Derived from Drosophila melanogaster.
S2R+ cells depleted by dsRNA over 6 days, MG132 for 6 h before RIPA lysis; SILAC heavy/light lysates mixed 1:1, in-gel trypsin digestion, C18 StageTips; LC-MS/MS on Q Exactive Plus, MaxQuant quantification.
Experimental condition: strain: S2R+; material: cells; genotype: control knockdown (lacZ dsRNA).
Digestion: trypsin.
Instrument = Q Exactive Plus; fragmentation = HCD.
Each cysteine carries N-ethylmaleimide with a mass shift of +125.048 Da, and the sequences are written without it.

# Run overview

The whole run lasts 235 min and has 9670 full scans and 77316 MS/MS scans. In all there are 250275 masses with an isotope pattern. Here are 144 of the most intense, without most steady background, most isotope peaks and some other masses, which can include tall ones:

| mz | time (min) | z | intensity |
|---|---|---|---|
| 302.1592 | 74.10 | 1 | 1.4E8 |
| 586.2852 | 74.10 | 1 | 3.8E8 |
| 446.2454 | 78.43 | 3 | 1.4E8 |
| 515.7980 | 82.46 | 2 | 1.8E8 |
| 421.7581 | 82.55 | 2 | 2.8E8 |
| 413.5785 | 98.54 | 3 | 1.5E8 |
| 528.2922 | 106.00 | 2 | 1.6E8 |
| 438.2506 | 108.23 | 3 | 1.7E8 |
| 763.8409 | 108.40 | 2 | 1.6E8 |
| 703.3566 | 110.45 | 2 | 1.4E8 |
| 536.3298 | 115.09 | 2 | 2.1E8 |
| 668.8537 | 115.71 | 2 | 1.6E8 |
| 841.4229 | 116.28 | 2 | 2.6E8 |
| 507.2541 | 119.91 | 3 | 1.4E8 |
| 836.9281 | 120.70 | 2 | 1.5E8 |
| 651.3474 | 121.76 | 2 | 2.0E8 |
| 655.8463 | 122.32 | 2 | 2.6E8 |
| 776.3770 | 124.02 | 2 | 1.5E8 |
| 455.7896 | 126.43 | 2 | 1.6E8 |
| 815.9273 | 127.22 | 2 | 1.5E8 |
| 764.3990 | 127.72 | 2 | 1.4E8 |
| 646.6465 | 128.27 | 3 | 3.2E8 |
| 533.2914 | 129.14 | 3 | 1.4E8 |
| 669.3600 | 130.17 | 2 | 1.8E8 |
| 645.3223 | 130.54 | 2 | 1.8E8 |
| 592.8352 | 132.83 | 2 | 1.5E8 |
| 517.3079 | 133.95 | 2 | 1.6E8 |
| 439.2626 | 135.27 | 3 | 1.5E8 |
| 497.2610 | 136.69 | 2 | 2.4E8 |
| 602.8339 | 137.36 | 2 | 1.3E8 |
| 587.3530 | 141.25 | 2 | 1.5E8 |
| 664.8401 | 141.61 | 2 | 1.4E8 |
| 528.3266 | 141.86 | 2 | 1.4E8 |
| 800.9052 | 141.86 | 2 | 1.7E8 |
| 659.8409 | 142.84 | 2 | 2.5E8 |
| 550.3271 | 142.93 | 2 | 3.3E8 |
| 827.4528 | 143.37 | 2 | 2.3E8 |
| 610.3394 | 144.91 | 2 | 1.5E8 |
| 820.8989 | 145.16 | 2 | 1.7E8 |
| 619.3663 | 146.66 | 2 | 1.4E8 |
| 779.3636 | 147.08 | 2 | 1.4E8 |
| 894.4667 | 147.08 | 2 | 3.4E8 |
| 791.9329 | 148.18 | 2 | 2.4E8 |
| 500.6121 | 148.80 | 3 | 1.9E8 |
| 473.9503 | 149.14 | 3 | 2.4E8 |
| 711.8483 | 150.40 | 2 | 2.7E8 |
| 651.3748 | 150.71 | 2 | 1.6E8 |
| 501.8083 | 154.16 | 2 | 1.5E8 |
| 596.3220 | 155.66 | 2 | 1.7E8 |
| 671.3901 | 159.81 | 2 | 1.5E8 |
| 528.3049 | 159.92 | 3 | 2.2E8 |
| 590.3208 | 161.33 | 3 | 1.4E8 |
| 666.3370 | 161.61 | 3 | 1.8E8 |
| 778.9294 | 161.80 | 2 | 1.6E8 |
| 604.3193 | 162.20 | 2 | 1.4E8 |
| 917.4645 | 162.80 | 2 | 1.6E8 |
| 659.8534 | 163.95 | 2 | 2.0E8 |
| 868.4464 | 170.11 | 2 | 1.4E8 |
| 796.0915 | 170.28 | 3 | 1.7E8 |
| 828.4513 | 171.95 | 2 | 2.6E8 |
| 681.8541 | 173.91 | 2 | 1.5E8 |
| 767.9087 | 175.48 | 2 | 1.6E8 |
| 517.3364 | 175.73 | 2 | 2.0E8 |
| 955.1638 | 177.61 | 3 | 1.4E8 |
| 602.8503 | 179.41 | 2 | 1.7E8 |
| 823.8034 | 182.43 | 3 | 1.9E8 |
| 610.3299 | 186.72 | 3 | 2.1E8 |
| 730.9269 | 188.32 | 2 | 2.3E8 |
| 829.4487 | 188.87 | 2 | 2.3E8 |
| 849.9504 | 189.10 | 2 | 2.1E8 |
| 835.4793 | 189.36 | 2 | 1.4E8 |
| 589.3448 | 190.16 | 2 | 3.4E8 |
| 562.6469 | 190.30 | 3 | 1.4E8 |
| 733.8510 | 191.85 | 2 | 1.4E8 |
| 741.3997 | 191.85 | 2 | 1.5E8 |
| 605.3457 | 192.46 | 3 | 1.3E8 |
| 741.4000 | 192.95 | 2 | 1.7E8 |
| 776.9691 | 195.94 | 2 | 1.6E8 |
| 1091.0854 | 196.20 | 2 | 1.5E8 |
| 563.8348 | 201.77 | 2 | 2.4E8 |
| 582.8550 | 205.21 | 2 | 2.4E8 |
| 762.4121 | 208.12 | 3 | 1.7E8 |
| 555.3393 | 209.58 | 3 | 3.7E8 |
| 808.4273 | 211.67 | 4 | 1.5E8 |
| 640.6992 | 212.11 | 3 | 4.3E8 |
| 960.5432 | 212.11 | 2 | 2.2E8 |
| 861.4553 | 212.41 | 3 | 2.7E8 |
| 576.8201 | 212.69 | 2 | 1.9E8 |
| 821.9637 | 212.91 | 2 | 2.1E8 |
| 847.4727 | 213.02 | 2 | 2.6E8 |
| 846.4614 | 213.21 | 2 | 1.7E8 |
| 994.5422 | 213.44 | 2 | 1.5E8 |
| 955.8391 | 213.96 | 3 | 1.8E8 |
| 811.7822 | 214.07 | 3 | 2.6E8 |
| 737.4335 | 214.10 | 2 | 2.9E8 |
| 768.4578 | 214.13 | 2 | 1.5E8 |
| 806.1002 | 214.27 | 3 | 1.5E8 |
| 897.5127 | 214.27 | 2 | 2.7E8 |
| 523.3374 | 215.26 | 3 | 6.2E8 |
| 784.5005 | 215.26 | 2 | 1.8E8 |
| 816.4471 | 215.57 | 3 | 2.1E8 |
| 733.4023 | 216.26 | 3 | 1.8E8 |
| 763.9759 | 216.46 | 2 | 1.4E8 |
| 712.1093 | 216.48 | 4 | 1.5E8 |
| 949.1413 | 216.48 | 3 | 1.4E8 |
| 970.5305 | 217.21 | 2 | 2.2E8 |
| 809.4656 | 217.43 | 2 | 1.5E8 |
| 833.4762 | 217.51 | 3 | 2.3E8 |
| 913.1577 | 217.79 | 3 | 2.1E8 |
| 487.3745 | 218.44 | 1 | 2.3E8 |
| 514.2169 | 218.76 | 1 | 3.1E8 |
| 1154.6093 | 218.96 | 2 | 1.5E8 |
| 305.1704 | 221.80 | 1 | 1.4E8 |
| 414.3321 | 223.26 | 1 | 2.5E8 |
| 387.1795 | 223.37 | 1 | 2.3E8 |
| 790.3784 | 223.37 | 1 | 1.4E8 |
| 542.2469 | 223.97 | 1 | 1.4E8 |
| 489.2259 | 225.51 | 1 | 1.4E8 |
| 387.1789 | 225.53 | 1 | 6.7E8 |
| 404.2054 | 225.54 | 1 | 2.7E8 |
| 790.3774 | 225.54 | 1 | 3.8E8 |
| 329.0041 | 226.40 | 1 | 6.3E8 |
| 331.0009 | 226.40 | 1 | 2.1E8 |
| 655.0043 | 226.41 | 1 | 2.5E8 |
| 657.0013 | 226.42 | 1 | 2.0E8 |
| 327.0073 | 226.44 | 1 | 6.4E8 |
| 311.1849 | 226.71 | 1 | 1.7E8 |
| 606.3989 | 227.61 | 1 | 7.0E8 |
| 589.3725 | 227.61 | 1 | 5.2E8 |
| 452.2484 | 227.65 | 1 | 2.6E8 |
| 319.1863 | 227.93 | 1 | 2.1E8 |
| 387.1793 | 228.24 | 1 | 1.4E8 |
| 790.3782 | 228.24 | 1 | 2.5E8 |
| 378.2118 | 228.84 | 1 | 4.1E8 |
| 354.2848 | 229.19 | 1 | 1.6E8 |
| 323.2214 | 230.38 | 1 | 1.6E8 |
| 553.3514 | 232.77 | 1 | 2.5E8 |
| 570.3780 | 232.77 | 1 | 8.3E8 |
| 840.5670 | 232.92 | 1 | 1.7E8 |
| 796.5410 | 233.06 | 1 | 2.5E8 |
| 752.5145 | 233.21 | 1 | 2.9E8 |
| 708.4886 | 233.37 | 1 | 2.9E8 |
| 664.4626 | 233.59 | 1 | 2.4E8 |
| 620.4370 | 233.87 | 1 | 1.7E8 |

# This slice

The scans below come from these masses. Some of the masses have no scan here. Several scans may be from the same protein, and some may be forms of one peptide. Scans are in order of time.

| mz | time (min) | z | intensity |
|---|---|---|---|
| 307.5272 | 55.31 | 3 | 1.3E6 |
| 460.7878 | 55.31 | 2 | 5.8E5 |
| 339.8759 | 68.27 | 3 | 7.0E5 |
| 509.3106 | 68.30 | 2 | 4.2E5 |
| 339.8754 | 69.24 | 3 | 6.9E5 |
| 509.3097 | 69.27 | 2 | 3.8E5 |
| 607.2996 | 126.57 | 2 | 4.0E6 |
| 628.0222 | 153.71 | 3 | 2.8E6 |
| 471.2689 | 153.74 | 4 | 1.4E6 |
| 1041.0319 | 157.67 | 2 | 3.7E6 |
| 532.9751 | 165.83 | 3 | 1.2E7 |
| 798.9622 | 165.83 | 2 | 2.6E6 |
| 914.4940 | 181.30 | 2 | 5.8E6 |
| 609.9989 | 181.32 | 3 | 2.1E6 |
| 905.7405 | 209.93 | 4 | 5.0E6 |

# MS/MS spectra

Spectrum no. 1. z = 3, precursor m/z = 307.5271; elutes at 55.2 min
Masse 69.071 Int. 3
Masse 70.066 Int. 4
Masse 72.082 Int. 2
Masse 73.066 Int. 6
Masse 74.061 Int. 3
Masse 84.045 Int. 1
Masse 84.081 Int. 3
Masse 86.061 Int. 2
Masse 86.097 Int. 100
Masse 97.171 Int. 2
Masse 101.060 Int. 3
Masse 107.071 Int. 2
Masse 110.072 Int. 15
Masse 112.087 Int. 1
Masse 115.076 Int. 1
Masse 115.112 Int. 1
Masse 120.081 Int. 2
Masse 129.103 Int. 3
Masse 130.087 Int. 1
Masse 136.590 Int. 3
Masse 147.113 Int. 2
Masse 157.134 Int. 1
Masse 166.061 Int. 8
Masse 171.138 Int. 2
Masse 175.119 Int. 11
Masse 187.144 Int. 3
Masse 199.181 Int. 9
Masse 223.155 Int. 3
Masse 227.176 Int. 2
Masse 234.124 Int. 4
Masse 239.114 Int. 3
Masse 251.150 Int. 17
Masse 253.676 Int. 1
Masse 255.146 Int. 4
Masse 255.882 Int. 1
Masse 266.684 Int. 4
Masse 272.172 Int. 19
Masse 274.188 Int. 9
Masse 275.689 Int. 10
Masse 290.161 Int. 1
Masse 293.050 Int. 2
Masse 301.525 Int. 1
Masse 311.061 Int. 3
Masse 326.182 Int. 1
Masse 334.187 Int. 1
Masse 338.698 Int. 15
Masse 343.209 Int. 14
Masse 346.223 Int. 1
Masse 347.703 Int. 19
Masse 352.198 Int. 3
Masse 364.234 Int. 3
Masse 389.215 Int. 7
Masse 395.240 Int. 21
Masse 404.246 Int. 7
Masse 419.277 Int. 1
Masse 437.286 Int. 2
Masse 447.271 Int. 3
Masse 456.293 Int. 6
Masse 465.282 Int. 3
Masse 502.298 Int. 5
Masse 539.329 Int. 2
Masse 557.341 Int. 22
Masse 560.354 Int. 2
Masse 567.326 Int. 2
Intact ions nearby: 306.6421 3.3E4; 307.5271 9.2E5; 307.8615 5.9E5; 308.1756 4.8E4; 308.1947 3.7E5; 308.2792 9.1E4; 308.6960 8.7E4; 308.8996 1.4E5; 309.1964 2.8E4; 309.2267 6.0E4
Interpreted peaks: y1 +R = 175.119; y2 +P = 272.172; y2^2+ = 136.590; y3 +A = 343.209; y4 +I = 456.293; y5 +T = 557.341; y6^2+ +H = 347.703; y7^2+ +I = 404.246; b2 +LI = 227.176; b3 +H = 364.234; b4 +T = 465.282; y2-NH3 = 255.146; y3-NH3 = 326.182; y5-H2O = 539.329; y6-H2O^2+ = 338.698; y7-H2O^2+ = 395.240; b3-H2O = 346.223; b4-H2O = 447.271; b5-H2O = 560.354; a2 = 199.181; a4 = 437.286; precursor-H2O^3+ = 301.525; internal IH-CO = 223.155; internal HT = 239.114; internal IH = 251.150; internal IHT-H2O = 334.187; internal IHT = 352.198; immonium P = 70.066; immonium T = 74.061; immonium L/I = 86.097; immonium H = 110.072; immonium R-NH3 = 112.087
Sequence: LIHTIAPR, probability 0.99
Protein: LD26789p (Ranbp21, Q9VWE7)

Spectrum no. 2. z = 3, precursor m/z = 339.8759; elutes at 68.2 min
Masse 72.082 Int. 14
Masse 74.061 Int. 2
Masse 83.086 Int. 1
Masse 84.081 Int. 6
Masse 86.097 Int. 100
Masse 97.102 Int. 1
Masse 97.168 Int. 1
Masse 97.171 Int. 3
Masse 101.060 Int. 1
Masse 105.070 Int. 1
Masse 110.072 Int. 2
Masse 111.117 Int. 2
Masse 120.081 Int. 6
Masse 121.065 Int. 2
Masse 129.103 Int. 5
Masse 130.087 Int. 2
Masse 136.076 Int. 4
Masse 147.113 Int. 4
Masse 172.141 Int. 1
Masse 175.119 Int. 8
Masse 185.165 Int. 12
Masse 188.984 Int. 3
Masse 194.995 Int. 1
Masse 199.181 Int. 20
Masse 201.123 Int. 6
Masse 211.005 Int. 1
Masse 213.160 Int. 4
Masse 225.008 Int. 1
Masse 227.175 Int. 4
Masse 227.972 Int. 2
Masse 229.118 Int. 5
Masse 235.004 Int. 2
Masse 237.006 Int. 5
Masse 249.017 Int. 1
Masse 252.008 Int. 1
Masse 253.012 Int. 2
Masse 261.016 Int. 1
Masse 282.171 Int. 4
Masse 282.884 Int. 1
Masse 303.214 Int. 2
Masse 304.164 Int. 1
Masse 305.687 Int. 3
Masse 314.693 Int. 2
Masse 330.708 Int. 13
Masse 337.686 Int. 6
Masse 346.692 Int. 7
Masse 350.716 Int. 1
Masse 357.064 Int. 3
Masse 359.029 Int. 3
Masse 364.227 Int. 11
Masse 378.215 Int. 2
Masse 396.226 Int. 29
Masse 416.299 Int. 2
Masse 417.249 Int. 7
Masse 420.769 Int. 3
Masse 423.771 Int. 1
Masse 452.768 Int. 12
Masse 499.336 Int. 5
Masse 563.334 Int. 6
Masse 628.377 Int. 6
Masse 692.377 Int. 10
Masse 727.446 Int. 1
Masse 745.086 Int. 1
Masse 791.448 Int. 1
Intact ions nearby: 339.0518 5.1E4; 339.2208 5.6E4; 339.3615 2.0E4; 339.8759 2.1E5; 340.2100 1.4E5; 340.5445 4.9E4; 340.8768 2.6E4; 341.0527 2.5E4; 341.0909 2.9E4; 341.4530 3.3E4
Interpreted peaks: y1 +R = 175.119; y2 +K = 303.214; y3 +I = 416.299; y4 +M[+15.9949] = 563.334; y4^2+ = 282.171; y5 +E = 692.377; y5^2+ = 346.692; y6 +V = 791.448; y6^2+ = 396.226; y7^2+ +I = 452.768; b2 +II = 227.175; y4-CH4SO = 499.336; y5-CH4SO = 628.377; y5-CH4SO^2+ = 314.693; y5-H2O^2+ = 337.686; y6-CH4SO = 727.446; y6-CH4SO^2+ = 364.227; y7-CH4SO^2+ = 420.769; a2 = 199.181; internal IV-CO = 185.165; internal VE-CO = 201.123; internal IV = 213.160; internal VE = 229.118; immonium V = 72.082; immonium K-NH3 = 84.081; immonium L/I = 86.097
Sequence: IIVEM[+15.9949]IKR, probability 0.99
Protein: LD26789p (Ranbp21, Q9VWE7)

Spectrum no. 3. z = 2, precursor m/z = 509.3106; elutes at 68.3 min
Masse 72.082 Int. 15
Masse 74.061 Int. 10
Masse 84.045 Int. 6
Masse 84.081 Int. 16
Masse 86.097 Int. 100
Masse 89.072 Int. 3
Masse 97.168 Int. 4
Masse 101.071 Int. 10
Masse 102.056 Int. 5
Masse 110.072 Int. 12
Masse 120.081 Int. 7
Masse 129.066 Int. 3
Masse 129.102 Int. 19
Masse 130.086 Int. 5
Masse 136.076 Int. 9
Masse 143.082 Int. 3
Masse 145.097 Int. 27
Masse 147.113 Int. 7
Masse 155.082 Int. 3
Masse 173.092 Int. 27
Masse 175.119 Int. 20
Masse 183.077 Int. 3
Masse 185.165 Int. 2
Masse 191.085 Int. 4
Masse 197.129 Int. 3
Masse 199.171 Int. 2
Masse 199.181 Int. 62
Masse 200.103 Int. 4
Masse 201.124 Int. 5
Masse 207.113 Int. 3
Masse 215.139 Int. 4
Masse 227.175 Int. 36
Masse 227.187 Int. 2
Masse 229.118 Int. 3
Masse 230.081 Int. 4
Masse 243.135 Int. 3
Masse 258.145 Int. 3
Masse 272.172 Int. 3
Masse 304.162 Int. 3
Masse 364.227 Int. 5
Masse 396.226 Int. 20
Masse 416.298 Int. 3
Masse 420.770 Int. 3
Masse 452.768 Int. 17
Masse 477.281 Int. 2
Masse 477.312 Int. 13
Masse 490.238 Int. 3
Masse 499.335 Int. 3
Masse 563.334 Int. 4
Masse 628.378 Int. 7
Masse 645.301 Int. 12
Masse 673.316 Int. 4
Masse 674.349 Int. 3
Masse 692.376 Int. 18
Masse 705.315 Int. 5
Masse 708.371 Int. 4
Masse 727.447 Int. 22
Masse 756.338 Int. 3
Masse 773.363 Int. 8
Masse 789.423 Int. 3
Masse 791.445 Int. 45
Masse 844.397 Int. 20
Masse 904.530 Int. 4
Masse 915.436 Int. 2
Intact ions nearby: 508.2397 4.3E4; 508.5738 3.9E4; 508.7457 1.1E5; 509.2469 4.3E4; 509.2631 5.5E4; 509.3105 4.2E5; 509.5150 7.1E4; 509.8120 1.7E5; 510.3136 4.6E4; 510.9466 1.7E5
The same neutral mass as scan 2, in a different charge state and at about the same time. Shared peaks include scan 2's b2, y1, y3, y4, y5, y6, y6^2+ and y7^2+.
Interpreted peaks: y1 +R = 175.119; y3 +IK = 416.298; y4 +M[+15.9949] = 563.334; y5 +E = 692.376; y6 +V = 791.445; y6^2+ = 396.226; y7 +I = 904.530; y7^2+ = 452.768; b2 +II = 227.175; y4-CH4SO = 499.335; y5-CH4SO = 628.378; y6-CH4SO = 727.447; y6-CH4SO^2+ = 364.227; y7-CH4SO^2+ = 420.770; a2 = 199.181; precursor-CH4SO^2+ = 477.312; internal VE-CO = 201.124; internal VE = 229.118; immonium V = 72.082; immonium E-H2O = 84.045; immonium K-NH3 = 84.081; immonium L/I = 86.097; immonium E = 102.056
Sequence: IIVEM[+15.9949]IKR, probability 0.99
Protein: LD26789p (Ranbp21, Q9VWE7)

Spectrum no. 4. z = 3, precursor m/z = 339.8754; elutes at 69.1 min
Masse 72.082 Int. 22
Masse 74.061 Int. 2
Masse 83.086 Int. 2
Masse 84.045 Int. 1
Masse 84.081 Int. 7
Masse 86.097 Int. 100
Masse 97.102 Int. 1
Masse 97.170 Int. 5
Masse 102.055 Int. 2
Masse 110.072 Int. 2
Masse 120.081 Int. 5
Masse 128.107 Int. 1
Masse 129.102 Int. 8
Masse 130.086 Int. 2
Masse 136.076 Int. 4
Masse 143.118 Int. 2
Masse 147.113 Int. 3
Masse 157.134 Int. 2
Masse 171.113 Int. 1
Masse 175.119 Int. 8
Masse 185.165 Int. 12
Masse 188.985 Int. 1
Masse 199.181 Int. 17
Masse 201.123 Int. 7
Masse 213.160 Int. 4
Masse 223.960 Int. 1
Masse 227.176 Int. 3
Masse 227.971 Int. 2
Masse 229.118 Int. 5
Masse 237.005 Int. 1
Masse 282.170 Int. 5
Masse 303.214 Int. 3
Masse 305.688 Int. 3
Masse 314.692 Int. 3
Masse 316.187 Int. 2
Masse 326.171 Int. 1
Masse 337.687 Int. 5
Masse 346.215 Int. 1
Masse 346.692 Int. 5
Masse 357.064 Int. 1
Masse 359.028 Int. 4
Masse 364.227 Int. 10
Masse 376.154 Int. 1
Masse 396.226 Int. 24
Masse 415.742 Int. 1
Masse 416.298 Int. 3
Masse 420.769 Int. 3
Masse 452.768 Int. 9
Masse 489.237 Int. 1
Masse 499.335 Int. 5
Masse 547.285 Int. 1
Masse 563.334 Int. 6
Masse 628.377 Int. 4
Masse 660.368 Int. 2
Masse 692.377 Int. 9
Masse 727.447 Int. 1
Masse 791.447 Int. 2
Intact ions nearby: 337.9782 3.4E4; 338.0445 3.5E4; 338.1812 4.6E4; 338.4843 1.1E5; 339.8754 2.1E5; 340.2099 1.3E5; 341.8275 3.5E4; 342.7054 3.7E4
The same precursor as scan 2. The peaks in common include scan 2's y3, y4, y4^2+, y5, y5^2+, y6, y6^2+ and y7^2+.
Interpreted peaks: y1 +R = 175.119; y2 +K = 303.214; y3 +I = 416.298; y4 +M[+15.9949] = 563.334; y4^2+ = 282.170; y5 +E = 692.377; y5^2+ = 346.692; y6 +V = 791.447; y6^2+ = 396.226; y7^2+ +I = 452.768; b2 +II = 227.176; y4-CH4SO = 499.335; y5-CH4SO = 628.377; y5-CH4SO^2+ = 314.692; y5-H2O^2+ = 337.687; y6-CH4SO = 727.447; y6-CH4SO^2+ = 364.227; y7-CH4SO^2+ = 420.769; a2 = 199.181; internal IV-CO = 185.165; internal VE-CO = 201.123; internal IV = 213.160; internal VE = 229.118; internal VEM[+15.9949] = 376.154; internal IVEM[+15.9949] = 489.237; immonium V = 72.082; immonium E-H2O = 84.045; immonium K-NH3 = 84.081; immonium L/I = 86.097; immonium E = 102.055
Sequence: IIVEM[+15.9949]IKR, probability 0.99
Protein: LD26789p (Ranbp21, Q9VWE7)

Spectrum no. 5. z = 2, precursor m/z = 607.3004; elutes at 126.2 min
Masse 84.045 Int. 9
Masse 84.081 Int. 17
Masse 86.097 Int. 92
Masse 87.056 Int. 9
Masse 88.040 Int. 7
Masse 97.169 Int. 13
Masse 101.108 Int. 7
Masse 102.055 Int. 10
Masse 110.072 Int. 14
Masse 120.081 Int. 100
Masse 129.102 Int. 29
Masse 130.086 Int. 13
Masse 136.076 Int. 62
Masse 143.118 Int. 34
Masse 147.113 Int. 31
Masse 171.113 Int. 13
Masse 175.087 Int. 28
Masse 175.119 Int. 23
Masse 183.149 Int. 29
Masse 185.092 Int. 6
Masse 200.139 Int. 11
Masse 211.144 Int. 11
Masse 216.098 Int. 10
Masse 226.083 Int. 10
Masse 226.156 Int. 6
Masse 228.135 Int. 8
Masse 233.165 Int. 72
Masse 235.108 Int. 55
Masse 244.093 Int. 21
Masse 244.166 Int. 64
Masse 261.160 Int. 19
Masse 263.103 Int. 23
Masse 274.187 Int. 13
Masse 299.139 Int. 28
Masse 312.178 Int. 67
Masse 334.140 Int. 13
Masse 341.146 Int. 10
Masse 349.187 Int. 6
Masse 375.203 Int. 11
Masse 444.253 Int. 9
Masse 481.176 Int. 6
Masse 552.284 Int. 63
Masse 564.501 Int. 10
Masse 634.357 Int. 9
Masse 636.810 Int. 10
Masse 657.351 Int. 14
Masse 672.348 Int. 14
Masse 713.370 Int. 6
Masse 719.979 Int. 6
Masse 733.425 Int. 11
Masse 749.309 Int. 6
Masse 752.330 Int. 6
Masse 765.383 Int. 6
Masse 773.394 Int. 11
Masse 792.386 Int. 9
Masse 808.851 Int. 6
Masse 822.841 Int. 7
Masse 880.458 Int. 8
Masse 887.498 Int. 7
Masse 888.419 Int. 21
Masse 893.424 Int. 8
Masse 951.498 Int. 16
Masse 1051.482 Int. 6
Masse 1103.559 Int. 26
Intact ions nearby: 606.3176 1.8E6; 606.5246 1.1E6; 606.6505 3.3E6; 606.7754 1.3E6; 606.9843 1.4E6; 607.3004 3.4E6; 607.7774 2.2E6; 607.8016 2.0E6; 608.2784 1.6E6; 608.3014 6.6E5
Interpreted peaks: y1 +K = 147.113; y2 +P = 244.166; y5 +NYI = 634.357; y6 +V = 733.425; y7 +M[+15.9949] = 880.458; y8 +A = 951.498; b2 +DF = 263.103; b3 +A = 334.140; b4 +M[+15.9949] = 481.176; y1-H2O = 129.102; y1-NH3 = 130.086; y2-H2O = 226.156; y8-CH4SO = 887.498; a1 = 88.040; a2 = 235.108; immonium K-NH3 = 84.081; immonium L/I = 86.097; immonium N = 87.056; immonium K = 101.108; immonium F = 120.081; immonium Y = 136.076
Sequence: DFAM[+15.9949]VNYIPK, probability 0.99
Protein: LD26789p (Ranbp21, Q9VWE7)
Looks chimeric with: YYDTPWDVR, charge 2, m/z 607.78; its peaks: y1 = 175.119; y2 = 274.187; y5 = 672.348; y6 = 773.394; y7 = 888.419; y8 = 1051.482

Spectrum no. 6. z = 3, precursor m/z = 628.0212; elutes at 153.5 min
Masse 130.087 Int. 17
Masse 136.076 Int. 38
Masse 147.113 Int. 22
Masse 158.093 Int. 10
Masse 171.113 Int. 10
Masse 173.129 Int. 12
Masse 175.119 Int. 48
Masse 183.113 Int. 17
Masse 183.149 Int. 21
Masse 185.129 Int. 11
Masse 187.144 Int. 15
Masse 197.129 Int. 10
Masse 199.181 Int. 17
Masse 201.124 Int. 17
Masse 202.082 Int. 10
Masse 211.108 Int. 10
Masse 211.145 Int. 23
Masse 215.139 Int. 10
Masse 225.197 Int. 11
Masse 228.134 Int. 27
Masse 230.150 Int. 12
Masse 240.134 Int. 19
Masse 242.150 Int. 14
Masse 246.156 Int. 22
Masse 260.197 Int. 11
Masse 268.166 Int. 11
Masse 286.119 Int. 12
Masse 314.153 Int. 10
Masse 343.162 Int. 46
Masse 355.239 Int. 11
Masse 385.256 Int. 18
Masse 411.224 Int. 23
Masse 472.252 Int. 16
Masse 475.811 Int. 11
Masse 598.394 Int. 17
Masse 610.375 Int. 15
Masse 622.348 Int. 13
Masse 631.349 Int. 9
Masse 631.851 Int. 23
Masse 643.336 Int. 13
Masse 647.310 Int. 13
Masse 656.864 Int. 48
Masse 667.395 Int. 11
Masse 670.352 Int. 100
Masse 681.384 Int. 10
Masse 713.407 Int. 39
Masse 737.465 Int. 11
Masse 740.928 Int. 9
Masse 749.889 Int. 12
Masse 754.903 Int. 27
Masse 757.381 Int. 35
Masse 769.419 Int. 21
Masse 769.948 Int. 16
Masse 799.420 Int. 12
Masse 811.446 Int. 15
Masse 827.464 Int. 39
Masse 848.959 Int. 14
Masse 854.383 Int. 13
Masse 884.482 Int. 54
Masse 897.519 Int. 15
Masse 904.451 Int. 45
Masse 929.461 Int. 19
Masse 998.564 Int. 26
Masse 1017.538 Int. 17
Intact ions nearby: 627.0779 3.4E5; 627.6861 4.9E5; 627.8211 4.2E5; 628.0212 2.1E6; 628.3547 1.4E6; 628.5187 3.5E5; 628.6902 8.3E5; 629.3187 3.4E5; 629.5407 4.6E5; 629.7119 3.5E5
Interpreted peaks: y1 +R = 175.119; y3 +PL = 385.256; y5 +EE = 643.336; y6 +N = 757.381; y7 +F = 904.451; y8 +L = 1017.538; b6 = 737.465; y1-NH3 = 158.093; precursor-NH3^3+ = 622.348
Sequence: ERKPLLQLFNEEPLR, probability 0.90
Protein: LD26789p (Ranbp21, Q9VWE7)
Looks chimeric with: INDLISNITKVPTPEAR, charge 3, m/z 627.69; its peaks: b2 = 228.134; y2 = 246.156; b3 = 343.162; y4 = 472.252; y6 = 670.352; y7 = 769.419; y8 = 897.519; y9 = 998.564

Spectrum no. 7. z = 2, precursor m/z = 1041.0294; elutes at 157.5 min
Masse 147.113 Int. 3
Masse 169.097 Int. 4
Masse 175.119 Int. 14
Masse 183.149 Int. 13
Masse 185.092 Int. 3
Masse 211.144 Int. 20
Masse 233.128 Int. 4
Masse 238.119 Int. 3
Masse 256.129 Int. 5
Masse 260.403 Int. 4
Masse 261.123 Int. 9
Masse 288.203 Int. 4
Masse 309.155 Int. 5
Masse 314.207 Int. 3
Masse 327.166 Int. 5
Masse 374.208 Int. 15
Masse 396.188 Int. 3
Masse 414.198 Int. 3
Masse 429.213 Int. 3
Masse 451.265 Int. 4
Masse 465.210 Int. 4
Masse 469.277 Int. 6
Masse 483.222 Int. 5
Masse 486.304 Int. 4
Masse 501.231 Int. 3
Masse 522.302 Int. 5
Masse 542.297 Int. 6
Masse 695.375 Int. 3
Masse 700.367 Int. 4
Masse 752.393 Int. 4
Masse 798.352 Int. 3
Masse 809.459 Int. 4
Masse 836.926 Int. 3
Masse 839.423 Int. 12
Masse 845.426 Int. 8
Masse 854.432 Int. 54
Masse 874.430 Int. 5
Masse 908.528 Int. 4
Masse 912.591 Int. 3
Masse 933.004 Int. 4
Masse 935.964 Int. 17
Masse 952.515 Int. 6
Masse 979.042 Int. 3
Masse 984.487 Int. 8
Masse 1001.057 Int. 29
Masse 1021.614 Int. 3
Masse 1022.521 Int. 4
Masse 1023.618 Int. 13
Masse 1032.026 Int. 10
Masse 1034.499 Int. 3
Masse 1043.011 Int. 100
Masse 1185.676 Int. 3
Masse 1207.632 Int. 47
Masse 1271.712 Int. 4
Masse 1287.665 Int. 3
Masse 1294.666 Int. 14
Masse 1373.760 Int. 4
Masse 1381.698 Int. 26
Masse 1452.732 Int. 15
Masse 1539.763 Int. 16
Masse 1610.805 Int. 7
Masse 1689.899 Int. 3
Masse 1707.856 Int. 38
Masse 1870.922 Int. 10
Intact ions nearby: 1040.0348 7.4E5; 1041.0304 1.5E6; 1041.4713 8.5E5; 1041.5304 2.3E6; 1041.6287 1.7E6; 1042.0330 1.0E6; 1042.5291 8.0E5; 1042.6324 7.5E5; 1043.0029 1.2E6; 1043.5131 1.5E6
Interpreted peaks: y1 +R = 175.119; y2 +I = 288.203; y3 +Y = 451.265; y4 +A = 522.302; y6 +TE = 752.393; y7 +S = 839.423; y8 +L = 952.515; y11 +PAS = 1207.632; y12 +S = 1294.666; y13 +S = 1381.698; y14 +A = 1452.732; y15 +S = 1539.763; y16 +A = 1610.805; y17 +P = 1707.856; y17^2+ = 854.432; y18 +Y = 1870.922; y18^2+ = 935.964; y19^2+ +P = 984.487; b2 +LP = 211.144; b3 +Y = 374.208; b5 +PA = 542.297; b7 +SA = 700.367; b9 +SS = 874.430; y9-NH3 = 1022.521; y17-H2O^2+ = 845.426; a2 = 183.149; precursor-H2O^2+ = 1032.026; internal PA = 169.097; internal SP = 185.092; internal PY-CO = 233.128; internal PAS-H2O = 238.119; internal PAS = 256.129; internal PY = 261.123; internal PASA = 327.166; internal PASAS = 414.198; internal PYPA = 429.213; internal PASASS = 501.231
Sequence: LPYPASASSPASLSTEAYIR, probability 0.99
Protein: LD26789p (Ranbp21, Q9VWE7)

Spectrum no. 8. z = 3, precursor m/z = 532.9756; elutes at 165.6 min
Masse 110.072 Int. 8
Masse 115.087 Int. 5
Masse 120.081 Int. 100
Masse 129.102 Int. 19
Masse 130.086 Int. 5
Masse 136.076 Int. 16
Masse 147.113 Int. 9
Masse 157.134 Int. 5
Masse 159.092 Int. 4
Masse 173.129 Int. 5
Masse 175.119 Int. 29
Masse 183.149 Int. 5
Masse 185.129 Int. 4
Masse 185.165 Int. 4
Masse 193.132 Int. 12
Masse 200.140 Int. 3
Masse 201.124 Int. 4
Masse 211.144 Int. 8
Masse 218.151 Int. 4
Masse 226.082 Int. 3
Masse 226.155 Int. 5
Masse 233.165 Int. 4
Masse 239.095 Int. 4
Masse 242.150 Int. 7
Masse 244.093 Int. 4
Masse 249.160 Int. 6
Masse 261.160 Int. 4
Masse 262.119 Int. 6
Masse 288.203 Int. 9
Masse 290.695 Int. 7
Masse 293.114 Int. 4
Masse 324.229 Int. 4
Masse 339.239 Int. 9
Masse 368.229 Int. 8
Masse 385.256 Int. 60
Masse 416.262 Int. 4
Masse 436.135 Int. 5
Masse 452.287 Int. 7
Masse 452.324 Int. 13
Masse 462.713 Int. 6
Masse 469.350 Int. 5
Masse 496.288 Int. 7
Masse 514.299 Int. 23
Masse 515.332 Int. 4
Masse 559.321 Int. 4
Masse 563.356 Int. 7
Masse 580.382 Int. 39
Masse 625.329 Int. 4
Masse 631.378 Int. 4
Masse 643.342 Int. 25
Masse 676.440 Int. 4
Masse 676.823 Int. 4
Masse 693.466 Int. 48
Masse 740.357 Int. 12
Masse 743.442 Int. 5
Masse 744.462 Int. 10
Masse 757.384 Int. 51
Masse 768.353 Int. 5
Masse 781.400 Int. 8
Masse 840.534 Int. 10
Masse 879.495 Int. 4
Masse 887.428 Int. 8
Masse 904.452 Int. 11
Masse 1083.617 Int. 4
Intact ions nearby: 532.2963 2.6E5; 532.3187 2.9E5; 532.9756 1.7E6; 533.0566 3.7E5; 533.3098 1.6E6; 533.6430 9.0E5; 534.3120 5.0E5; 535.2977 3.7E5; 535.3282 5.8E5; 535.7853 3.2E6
Relative to scan 6, this peptide measures about 285.14 Da lighter. Shared peaks include scan 6's y1, y3, y5, y6 and y7. Moved by the same mass: that scan's b6 to 452.324 (b4 here).
Interpreted peaks: y1 +R = 175.119; y2 +L = 288.203; y3 +P = 385.256; y3^2+ = 193.132; y4 +E = 514.299; y5 +E = 643.342; y6 +N = 757.384; y7 +F = 904.452; b2 +KP = 226.155; b3 +L = 339.239; b4 +L = 452.324; b5 +Q = 580.382; b5^2+ = 290.695; b6 +L = 693.466; b7 +F = 840.534; b9 +NE = 1083.617; y3-NH3 = 368.229; y4-H2O = 496.288; y5-H2O = 625.329; y6-NH3 = 740.357; y7-NH3 = 887.428; b4-NH3^2+ = 218.151; b5-NH3 = 563.356; b6-NH3 = 676.440; internal PL-CO = 183.149; internal PL = 211.144; internal NE-H2O = 226.082; internal LF-CO = 233.165; internal LQ = 242.150; internal NE = 244.093; internal LF = 261.160; internal FN = 262.119; internal PLL = 324.229; internal PLLQ = 452.287; immonium F = 120.081
Sequence: KPLLQLFNEEPLR, probability 0.99
Protein: LD26789p (Ranbp21, Q9VWE7)

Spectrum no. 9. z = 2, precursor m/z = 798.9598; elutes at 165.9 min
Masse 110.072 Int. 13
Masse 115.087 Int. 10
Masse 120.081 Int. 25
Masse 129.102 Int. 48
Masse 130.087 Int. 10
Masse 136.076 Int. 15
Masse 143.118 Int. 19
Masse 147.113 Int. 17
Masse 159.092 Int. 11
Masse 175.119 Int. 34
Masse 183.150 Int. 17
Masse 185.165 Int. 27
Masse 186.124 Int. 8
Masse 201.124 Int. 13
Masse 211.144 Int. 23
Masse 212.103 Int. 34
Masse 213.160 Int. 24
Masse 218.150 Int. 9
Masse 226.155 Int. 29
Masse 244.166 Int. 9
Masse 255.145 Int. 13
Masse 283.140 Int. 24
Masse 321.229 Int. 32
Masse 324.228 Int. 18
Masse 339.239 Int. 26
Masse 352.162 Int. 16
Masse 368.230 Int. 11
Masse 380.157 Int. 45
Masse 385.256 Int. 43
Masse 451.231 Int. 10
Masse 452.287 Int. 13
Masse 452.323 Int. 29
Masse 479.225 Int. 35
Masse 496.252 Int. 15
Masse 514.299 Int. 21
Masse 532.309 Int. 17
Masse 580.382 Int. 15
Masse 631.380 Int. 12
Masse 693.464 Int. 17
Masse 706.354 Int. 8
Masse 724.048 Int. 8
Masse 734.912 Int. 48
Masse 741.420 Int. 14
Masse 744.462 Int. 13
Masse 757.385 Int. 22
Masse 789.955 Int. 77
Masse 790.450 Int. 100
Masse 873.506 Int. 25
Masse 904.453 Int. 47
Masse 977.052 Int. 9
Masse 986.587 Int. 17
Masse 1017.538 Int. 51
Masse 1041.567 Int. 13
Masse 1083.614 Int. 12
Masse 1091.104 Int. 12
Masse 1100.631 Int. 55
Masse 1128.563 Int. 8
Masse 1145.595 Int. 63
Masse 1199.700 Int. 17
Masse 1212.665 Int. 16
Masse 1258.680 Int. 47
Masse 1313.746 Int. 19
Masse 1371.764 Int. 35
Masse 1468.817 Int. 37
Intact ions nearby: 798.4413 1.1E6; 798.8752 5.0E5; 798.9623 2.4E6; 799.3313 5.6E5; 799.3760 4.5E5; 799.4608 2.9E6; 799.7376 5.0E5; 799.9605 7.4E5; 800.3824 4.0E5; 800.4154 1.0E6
Same neutral mass as scan 8, at another charge and at about the same time. Shared peaks include that scan's b5, b6, b9, y1, y3, y4, y6 and y7.
Interpreted peaks: y1 +R = 175.119; y3 +PL = 385.256; y4 +E = 514.299; y6 +NE = 757.385; y7 +F = 904.453; y8 +L = 1017.538; y9 +Q = 1145.595; y10 +L = 1258.680; y11 +L = 1371.764; y12 +P = 1468.817; y12^2+ = 734.912; b2 +KP = 226.155; b3 +L = 339.239; b4 +L = 452.323; b5 +Q = 580.382; b6 +L = 693.464; b9 +FNE = 1083.614; b10 +E = 1212.665; y3-NH3 = 368.230; y9-NH3 = 1128.563; b3-H2O = 321.229; precursor-H2O^2+ = 789.955; precursor-NH3^2+ = 790.450; internal PL-CO = 183.150; internal PL = 211.144; internal PLL = 324.228; internal PLLQ = 452.287; immonium F = 120.081
Sequence: KPLLQLFNEEPLR, probability 0.99
Protein: LD26789p (Ranbp21, Q9VWE7)
Looks chimeric with: GGPANVNLELVNSLAK, charge 2, m/z 798.44; its peaks: y1 = 147.113; b3 = 212.103; y2 = 218.150; b4 = 283.140; b6 = 496.252; y5 = 532.309; y6 = 631.380; y7 = 744.462; y8 = 873.506; y9 = 986.587; y10 = 1100.631; y11 = 1199.700; y12 = 1313.746

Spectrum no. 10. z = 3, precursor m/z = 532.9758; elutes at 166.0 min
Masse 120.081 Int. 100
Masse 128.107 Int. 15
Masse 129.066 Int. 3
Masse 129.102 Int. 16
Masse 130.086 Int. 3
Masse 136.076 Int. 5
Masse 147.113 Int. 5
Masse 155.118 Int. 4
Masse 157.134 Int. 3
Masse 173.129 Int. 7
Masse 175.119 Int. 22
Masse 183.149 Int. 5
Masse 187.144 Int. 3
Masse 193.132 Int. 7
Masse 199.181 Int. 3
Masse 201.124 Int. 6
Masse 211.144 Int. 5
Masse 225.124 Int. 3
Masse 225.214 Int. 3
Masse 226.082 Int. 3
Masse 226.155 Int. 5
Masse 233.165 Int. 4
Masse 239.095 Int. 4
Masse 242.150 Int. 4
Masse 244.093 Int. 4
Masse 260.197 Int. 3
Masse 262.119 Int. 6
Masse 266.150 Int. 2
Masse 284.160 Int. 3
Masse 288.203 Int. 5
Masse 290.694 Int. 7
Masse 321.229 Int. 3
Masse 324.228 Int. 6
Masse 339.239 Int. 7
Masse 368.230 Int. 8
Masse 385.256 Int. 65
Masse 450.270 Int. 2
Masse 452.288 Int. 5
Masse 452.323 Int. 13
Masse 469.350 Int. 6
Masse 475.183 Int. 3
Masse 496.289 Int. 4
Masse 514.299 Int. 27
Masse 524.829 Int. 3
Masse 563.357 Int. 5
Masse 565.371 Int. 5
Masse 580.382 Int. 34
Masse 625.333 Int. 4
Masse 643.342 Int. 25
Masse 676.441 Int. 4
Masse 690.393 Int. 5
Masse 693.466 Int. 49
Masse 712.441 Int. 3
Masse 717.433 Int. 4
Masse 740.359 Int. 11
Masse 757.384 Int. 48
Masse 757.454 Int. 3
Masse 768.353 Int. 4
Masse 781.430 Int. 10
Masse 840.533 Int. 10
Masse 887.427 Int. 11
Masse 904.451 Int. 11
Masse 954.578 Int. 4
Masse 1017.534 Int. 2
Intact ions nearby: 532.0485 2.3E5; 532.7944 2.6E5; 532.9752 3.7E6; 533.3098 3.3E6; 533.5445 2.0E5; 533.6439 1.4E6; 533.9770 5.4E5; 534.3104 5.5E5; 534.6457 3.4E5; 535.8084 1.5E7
Same neutral mass as scan 9, in a different charge state and at about the same time. Shared peaks include scan 9's b5, b6, y1, y3, y4, y6, y7 and y8.
Interpreted peaks: y1 +R = 175.119; y2 +L = 288.203; y3 +P = 385.256; y3^2+ = 193.132; y4 +E = 514.299; y5 +E = 643.342; y6 +N = 757.384; y7 +F = 904.451; y8 +L = 1017.534; b2 +KP = 226.155; b3 +L = 339.239; b4 +L = 452.323; b5 +Q = 580.382; b5^2+ = 290.694; b6 +L = 693.466; b7 +F = 840.533; b8 +N = 954.578; y3-NH3 = 368.230; y4-H2O = 496.289; y5-H2O = 625.333; y6-NH3 = 740.359; y7-NH3 = 887.427; b3-H2O = 321.229; b5-NH3 = 563.357; b6-NH3 = 676.441; internal PL-CO = 183.149; internal PL = 211.144; internal NE-H2O = 226.082; internal LQ = 242.150; internal NE = 244.093; internal FN = 262.119; internal PLL = 324.228; internal PLLQ = 452.288; internal PLLQL = 565.371; internal PLLQLF = 712.441; immonium F = 120.081
Sequence: KPLLQLFNEEPLR, probability 0.99
Protein: LD26789p (Ranbp21, Q9VWE7)

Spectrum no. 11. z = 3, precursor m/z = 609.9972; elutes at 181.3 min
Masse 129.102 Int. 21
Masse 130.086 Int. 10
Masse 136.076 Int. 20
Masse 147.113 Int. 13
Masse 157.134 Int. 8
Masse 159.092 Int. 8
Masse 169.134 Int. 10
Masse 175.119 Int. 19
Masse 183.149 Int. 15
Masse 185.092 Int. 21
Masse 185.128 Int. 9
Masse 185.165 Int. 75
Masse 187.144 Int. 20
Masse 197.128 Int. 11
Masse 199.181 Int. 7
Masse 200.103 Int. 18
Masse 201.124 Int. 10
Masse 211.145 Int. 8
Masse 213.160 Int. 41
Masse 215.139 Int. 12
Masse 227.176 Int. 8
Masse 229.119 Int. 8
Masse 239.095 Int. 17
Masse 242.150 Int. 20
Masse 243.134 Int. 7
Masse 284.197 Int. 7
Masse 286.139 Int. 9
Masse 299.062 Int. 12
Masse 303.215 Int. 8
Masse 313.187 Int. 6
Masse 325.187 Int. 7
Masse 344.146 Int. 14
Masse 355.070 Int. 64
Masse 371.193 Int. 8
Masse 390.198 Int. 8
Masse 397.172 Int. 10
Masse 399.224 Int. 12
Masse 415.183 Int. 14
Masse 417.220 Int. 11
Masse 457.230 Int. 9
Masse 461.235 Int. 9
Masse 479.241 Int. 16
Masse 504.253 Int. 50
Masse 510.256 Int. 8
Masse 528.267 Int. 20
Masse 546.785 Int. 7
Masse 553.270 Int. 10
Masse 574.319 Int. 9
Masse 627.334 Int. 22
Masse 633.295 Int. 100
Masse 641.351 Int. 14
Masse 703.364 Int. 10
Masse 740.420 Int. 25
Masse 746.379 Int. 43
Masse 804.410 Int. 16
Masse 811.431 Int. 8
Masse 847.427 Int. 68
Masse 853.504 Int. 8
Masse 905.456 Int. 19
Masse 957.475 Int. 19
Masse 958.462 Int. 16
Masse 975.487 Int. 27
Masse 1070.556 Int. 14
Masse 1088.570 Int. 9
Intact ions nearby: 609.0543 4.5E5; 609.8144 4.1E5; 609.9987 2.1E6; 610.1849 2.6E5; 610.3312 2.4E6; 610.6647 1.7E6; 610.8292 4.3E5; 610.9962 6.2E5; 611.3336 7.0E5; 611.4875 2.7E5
Interpreted peaks: y1 +R = 175.119; y3 +NQ = 417.220; y4 +S = 504.253; y5 +E = 633.295; y6 +I = 746.379; y7 +T = 847.427; y8 +Q = 975.487; y9 +L = 1088.570; b2 +LV = 213.160; b4 +ED = 457.230; b6 +VA = 627.334; b7 +L = 740.420; b8 +L = 853.504; y8-H2O = 957.475; y8-NH3 = 958.462; y8-H2O^2+ = 479.241; y9-H2O = 1070.556; a2 = 185.165; internal AL-CO = 157.134; internal AL = 185.128; internal TI-CO = 187.144; internal TI-H2O = 197.128; internal LL-CO = 199.181; internal VE-CO = 201.124; internal TI = 215.139; internal LL = 227.176; internal VE = 229.119; internal LQ = 242.150; internal IE = 243.134; internal VAL = 284.197; internal DVA = 286.139; internal VED = 344.146; internal DVAL = 399.224; internal EDVA = 415.183
Sequence: LVEDVALLQTIESNQR, probability 0.95
Protein: LD26789p (Ranbp21, Q9VWE7)

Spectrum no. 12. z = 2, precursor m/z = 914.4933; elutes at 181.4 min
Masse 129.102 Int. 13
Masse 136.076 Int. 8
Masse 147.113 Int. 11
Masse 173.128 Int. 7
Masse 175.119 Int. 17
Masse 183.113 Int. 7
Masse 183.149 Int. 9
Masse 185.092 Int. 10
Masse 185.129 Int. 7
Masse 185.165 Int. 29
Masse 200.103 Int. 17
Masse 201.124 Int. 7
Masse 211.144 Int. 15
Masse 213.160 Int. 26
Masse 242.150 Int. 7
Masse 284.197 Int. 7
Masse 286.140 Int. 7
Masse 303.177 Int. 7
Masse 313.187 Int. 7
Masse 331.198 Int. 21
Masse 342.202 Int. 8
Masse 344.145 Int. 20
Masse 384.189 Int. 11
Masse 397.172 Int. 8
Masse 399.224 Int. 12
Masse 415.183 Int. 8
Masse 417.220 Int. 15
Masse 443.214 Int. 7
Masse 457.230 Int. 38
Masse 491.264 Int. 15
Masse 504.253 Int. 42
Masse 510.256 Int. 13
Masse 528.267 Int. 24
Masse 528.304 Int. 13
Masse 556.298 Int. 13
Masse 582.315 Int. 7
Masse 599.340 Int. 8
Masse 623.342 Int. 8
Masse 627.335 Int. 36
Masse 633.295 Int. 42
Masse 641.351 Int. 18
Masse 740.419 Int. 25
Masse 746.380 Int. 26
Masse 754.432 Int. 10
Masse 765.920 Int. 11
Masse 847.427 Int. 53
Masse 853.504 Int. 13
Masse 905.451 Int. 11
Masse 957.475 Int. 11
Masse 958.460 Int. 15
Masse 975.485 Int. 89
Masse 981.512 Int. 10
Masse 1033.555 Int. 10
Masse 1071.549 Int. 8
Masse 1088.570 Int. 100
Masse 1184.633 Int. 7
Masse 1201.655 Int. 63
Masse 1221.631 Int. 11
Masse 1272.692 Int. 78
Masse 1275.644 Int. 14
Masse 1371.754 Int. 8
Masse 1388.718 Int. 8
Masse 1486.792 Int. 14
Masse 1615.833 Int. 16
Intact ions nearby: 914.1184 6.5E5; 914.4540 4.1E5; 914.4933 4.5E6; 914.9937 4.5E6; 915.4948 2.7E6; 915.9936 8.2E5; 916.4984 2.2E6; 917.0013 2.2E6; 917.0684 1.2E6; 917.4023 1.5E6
The same neutral mass as scan 11, at another charge and at about the same time. Shared peaks include scan 11's y1, y3, y4, y5, y6, y7, y8 and y9.
Interpreted peaks: y1 +R = 175.119; y2 +Q = 303.177; y3 +N = 417.220; y4 +S = 504.253; y5 +E = 633.295; y6 +I = 746.380; y7 +T = 847.427; y8 +Q = 975.485; y9 +L = 1088.570; y10 +L = 1201.655; y11 +A = 1272.692; y12 +V = 1371.754; y13 +D = 1486.792; y14 +E = 1615.833; b2 +LV = 213.160; b3 +E = 342.202; b4 +D = 457.230; b5 +V = 556.298; b6 +A = 627.335; b7 +L = 740.419; b8 +L = 853.504; y8-H2O = 957.475; y8-NH3 = 958.460; y9-NH3 = 1071.549; y10-NH3 = 1184.633; a2 = 185.165; a5 = 528.304; a6 = 599.340; internal AL = 185.129; internal LQ = 242.150; internal VAL = 284.197; internal DVA = 286.140; internal VED = 344.145; internal DVAL = 399.224; internal EDVA = 415.183; internal VEDV = 443.214
Sequence: LVEDVALLQTIESNQR, probability 0.99
Protein: LD26789p (Ranbp21, Q9VWE7)

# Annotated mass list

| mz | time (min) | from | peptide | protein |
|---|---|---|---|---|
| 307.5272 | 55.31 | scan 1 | LIHTIAPR | Ranbp21 |
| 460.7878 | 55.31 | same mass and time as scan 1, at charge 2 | LIHTIAPR | Ranbp21 |
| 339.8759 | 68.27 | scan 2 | IIVEM[+15.9949]IKR | Ranbp21 |
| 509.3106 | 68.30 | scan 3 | IIVEM[+15.9949]IKR | Ranbp21 |
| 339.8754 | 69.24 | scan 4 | IIVEM[+15.9949]IKR | Ranbp21 |
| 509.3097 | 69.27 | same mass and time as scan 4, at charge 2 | IIVEM[+15.9949]IKR | Ranbp21 |
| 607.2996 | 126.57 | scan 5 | DFAM[+15.9949]VNYIPK | Ranbp21 |
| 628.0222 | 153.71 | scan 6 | ERKPLLQLFNEEPLR | Ranbp21 |
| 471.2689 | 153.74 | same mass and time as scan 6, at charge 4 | ERKPLLQLFNEEPLR | Ranbp21 |
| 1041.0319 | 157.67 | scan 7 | LPYPASASSPASLSTEAYIR | Ranbp21 |
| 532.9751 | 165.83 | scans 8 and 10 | KPLLQLFNEEPLR | Ranbp21 |
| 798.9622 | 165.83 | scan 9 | KPLLQLFNEEPLR | Ranbp21 |
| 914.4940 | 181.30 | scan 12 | LVEDVALLQTIESNQR | Ranbp21 |
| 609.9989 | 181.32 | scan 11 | LVEDVALLQTIESNQR | Ranbp21 |
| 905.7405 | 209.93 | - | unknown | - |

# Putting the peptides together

- Scans 1, 2, 3, 4, 5, 6, 7, 8, 9, 10, 11 and 12: 7 peptides of LD26789p (Ranbp21, Q9VWE7). These scans cover residues 122-129, 163-178, 286-300, 393-410 and 414-433 of its 1241 residues.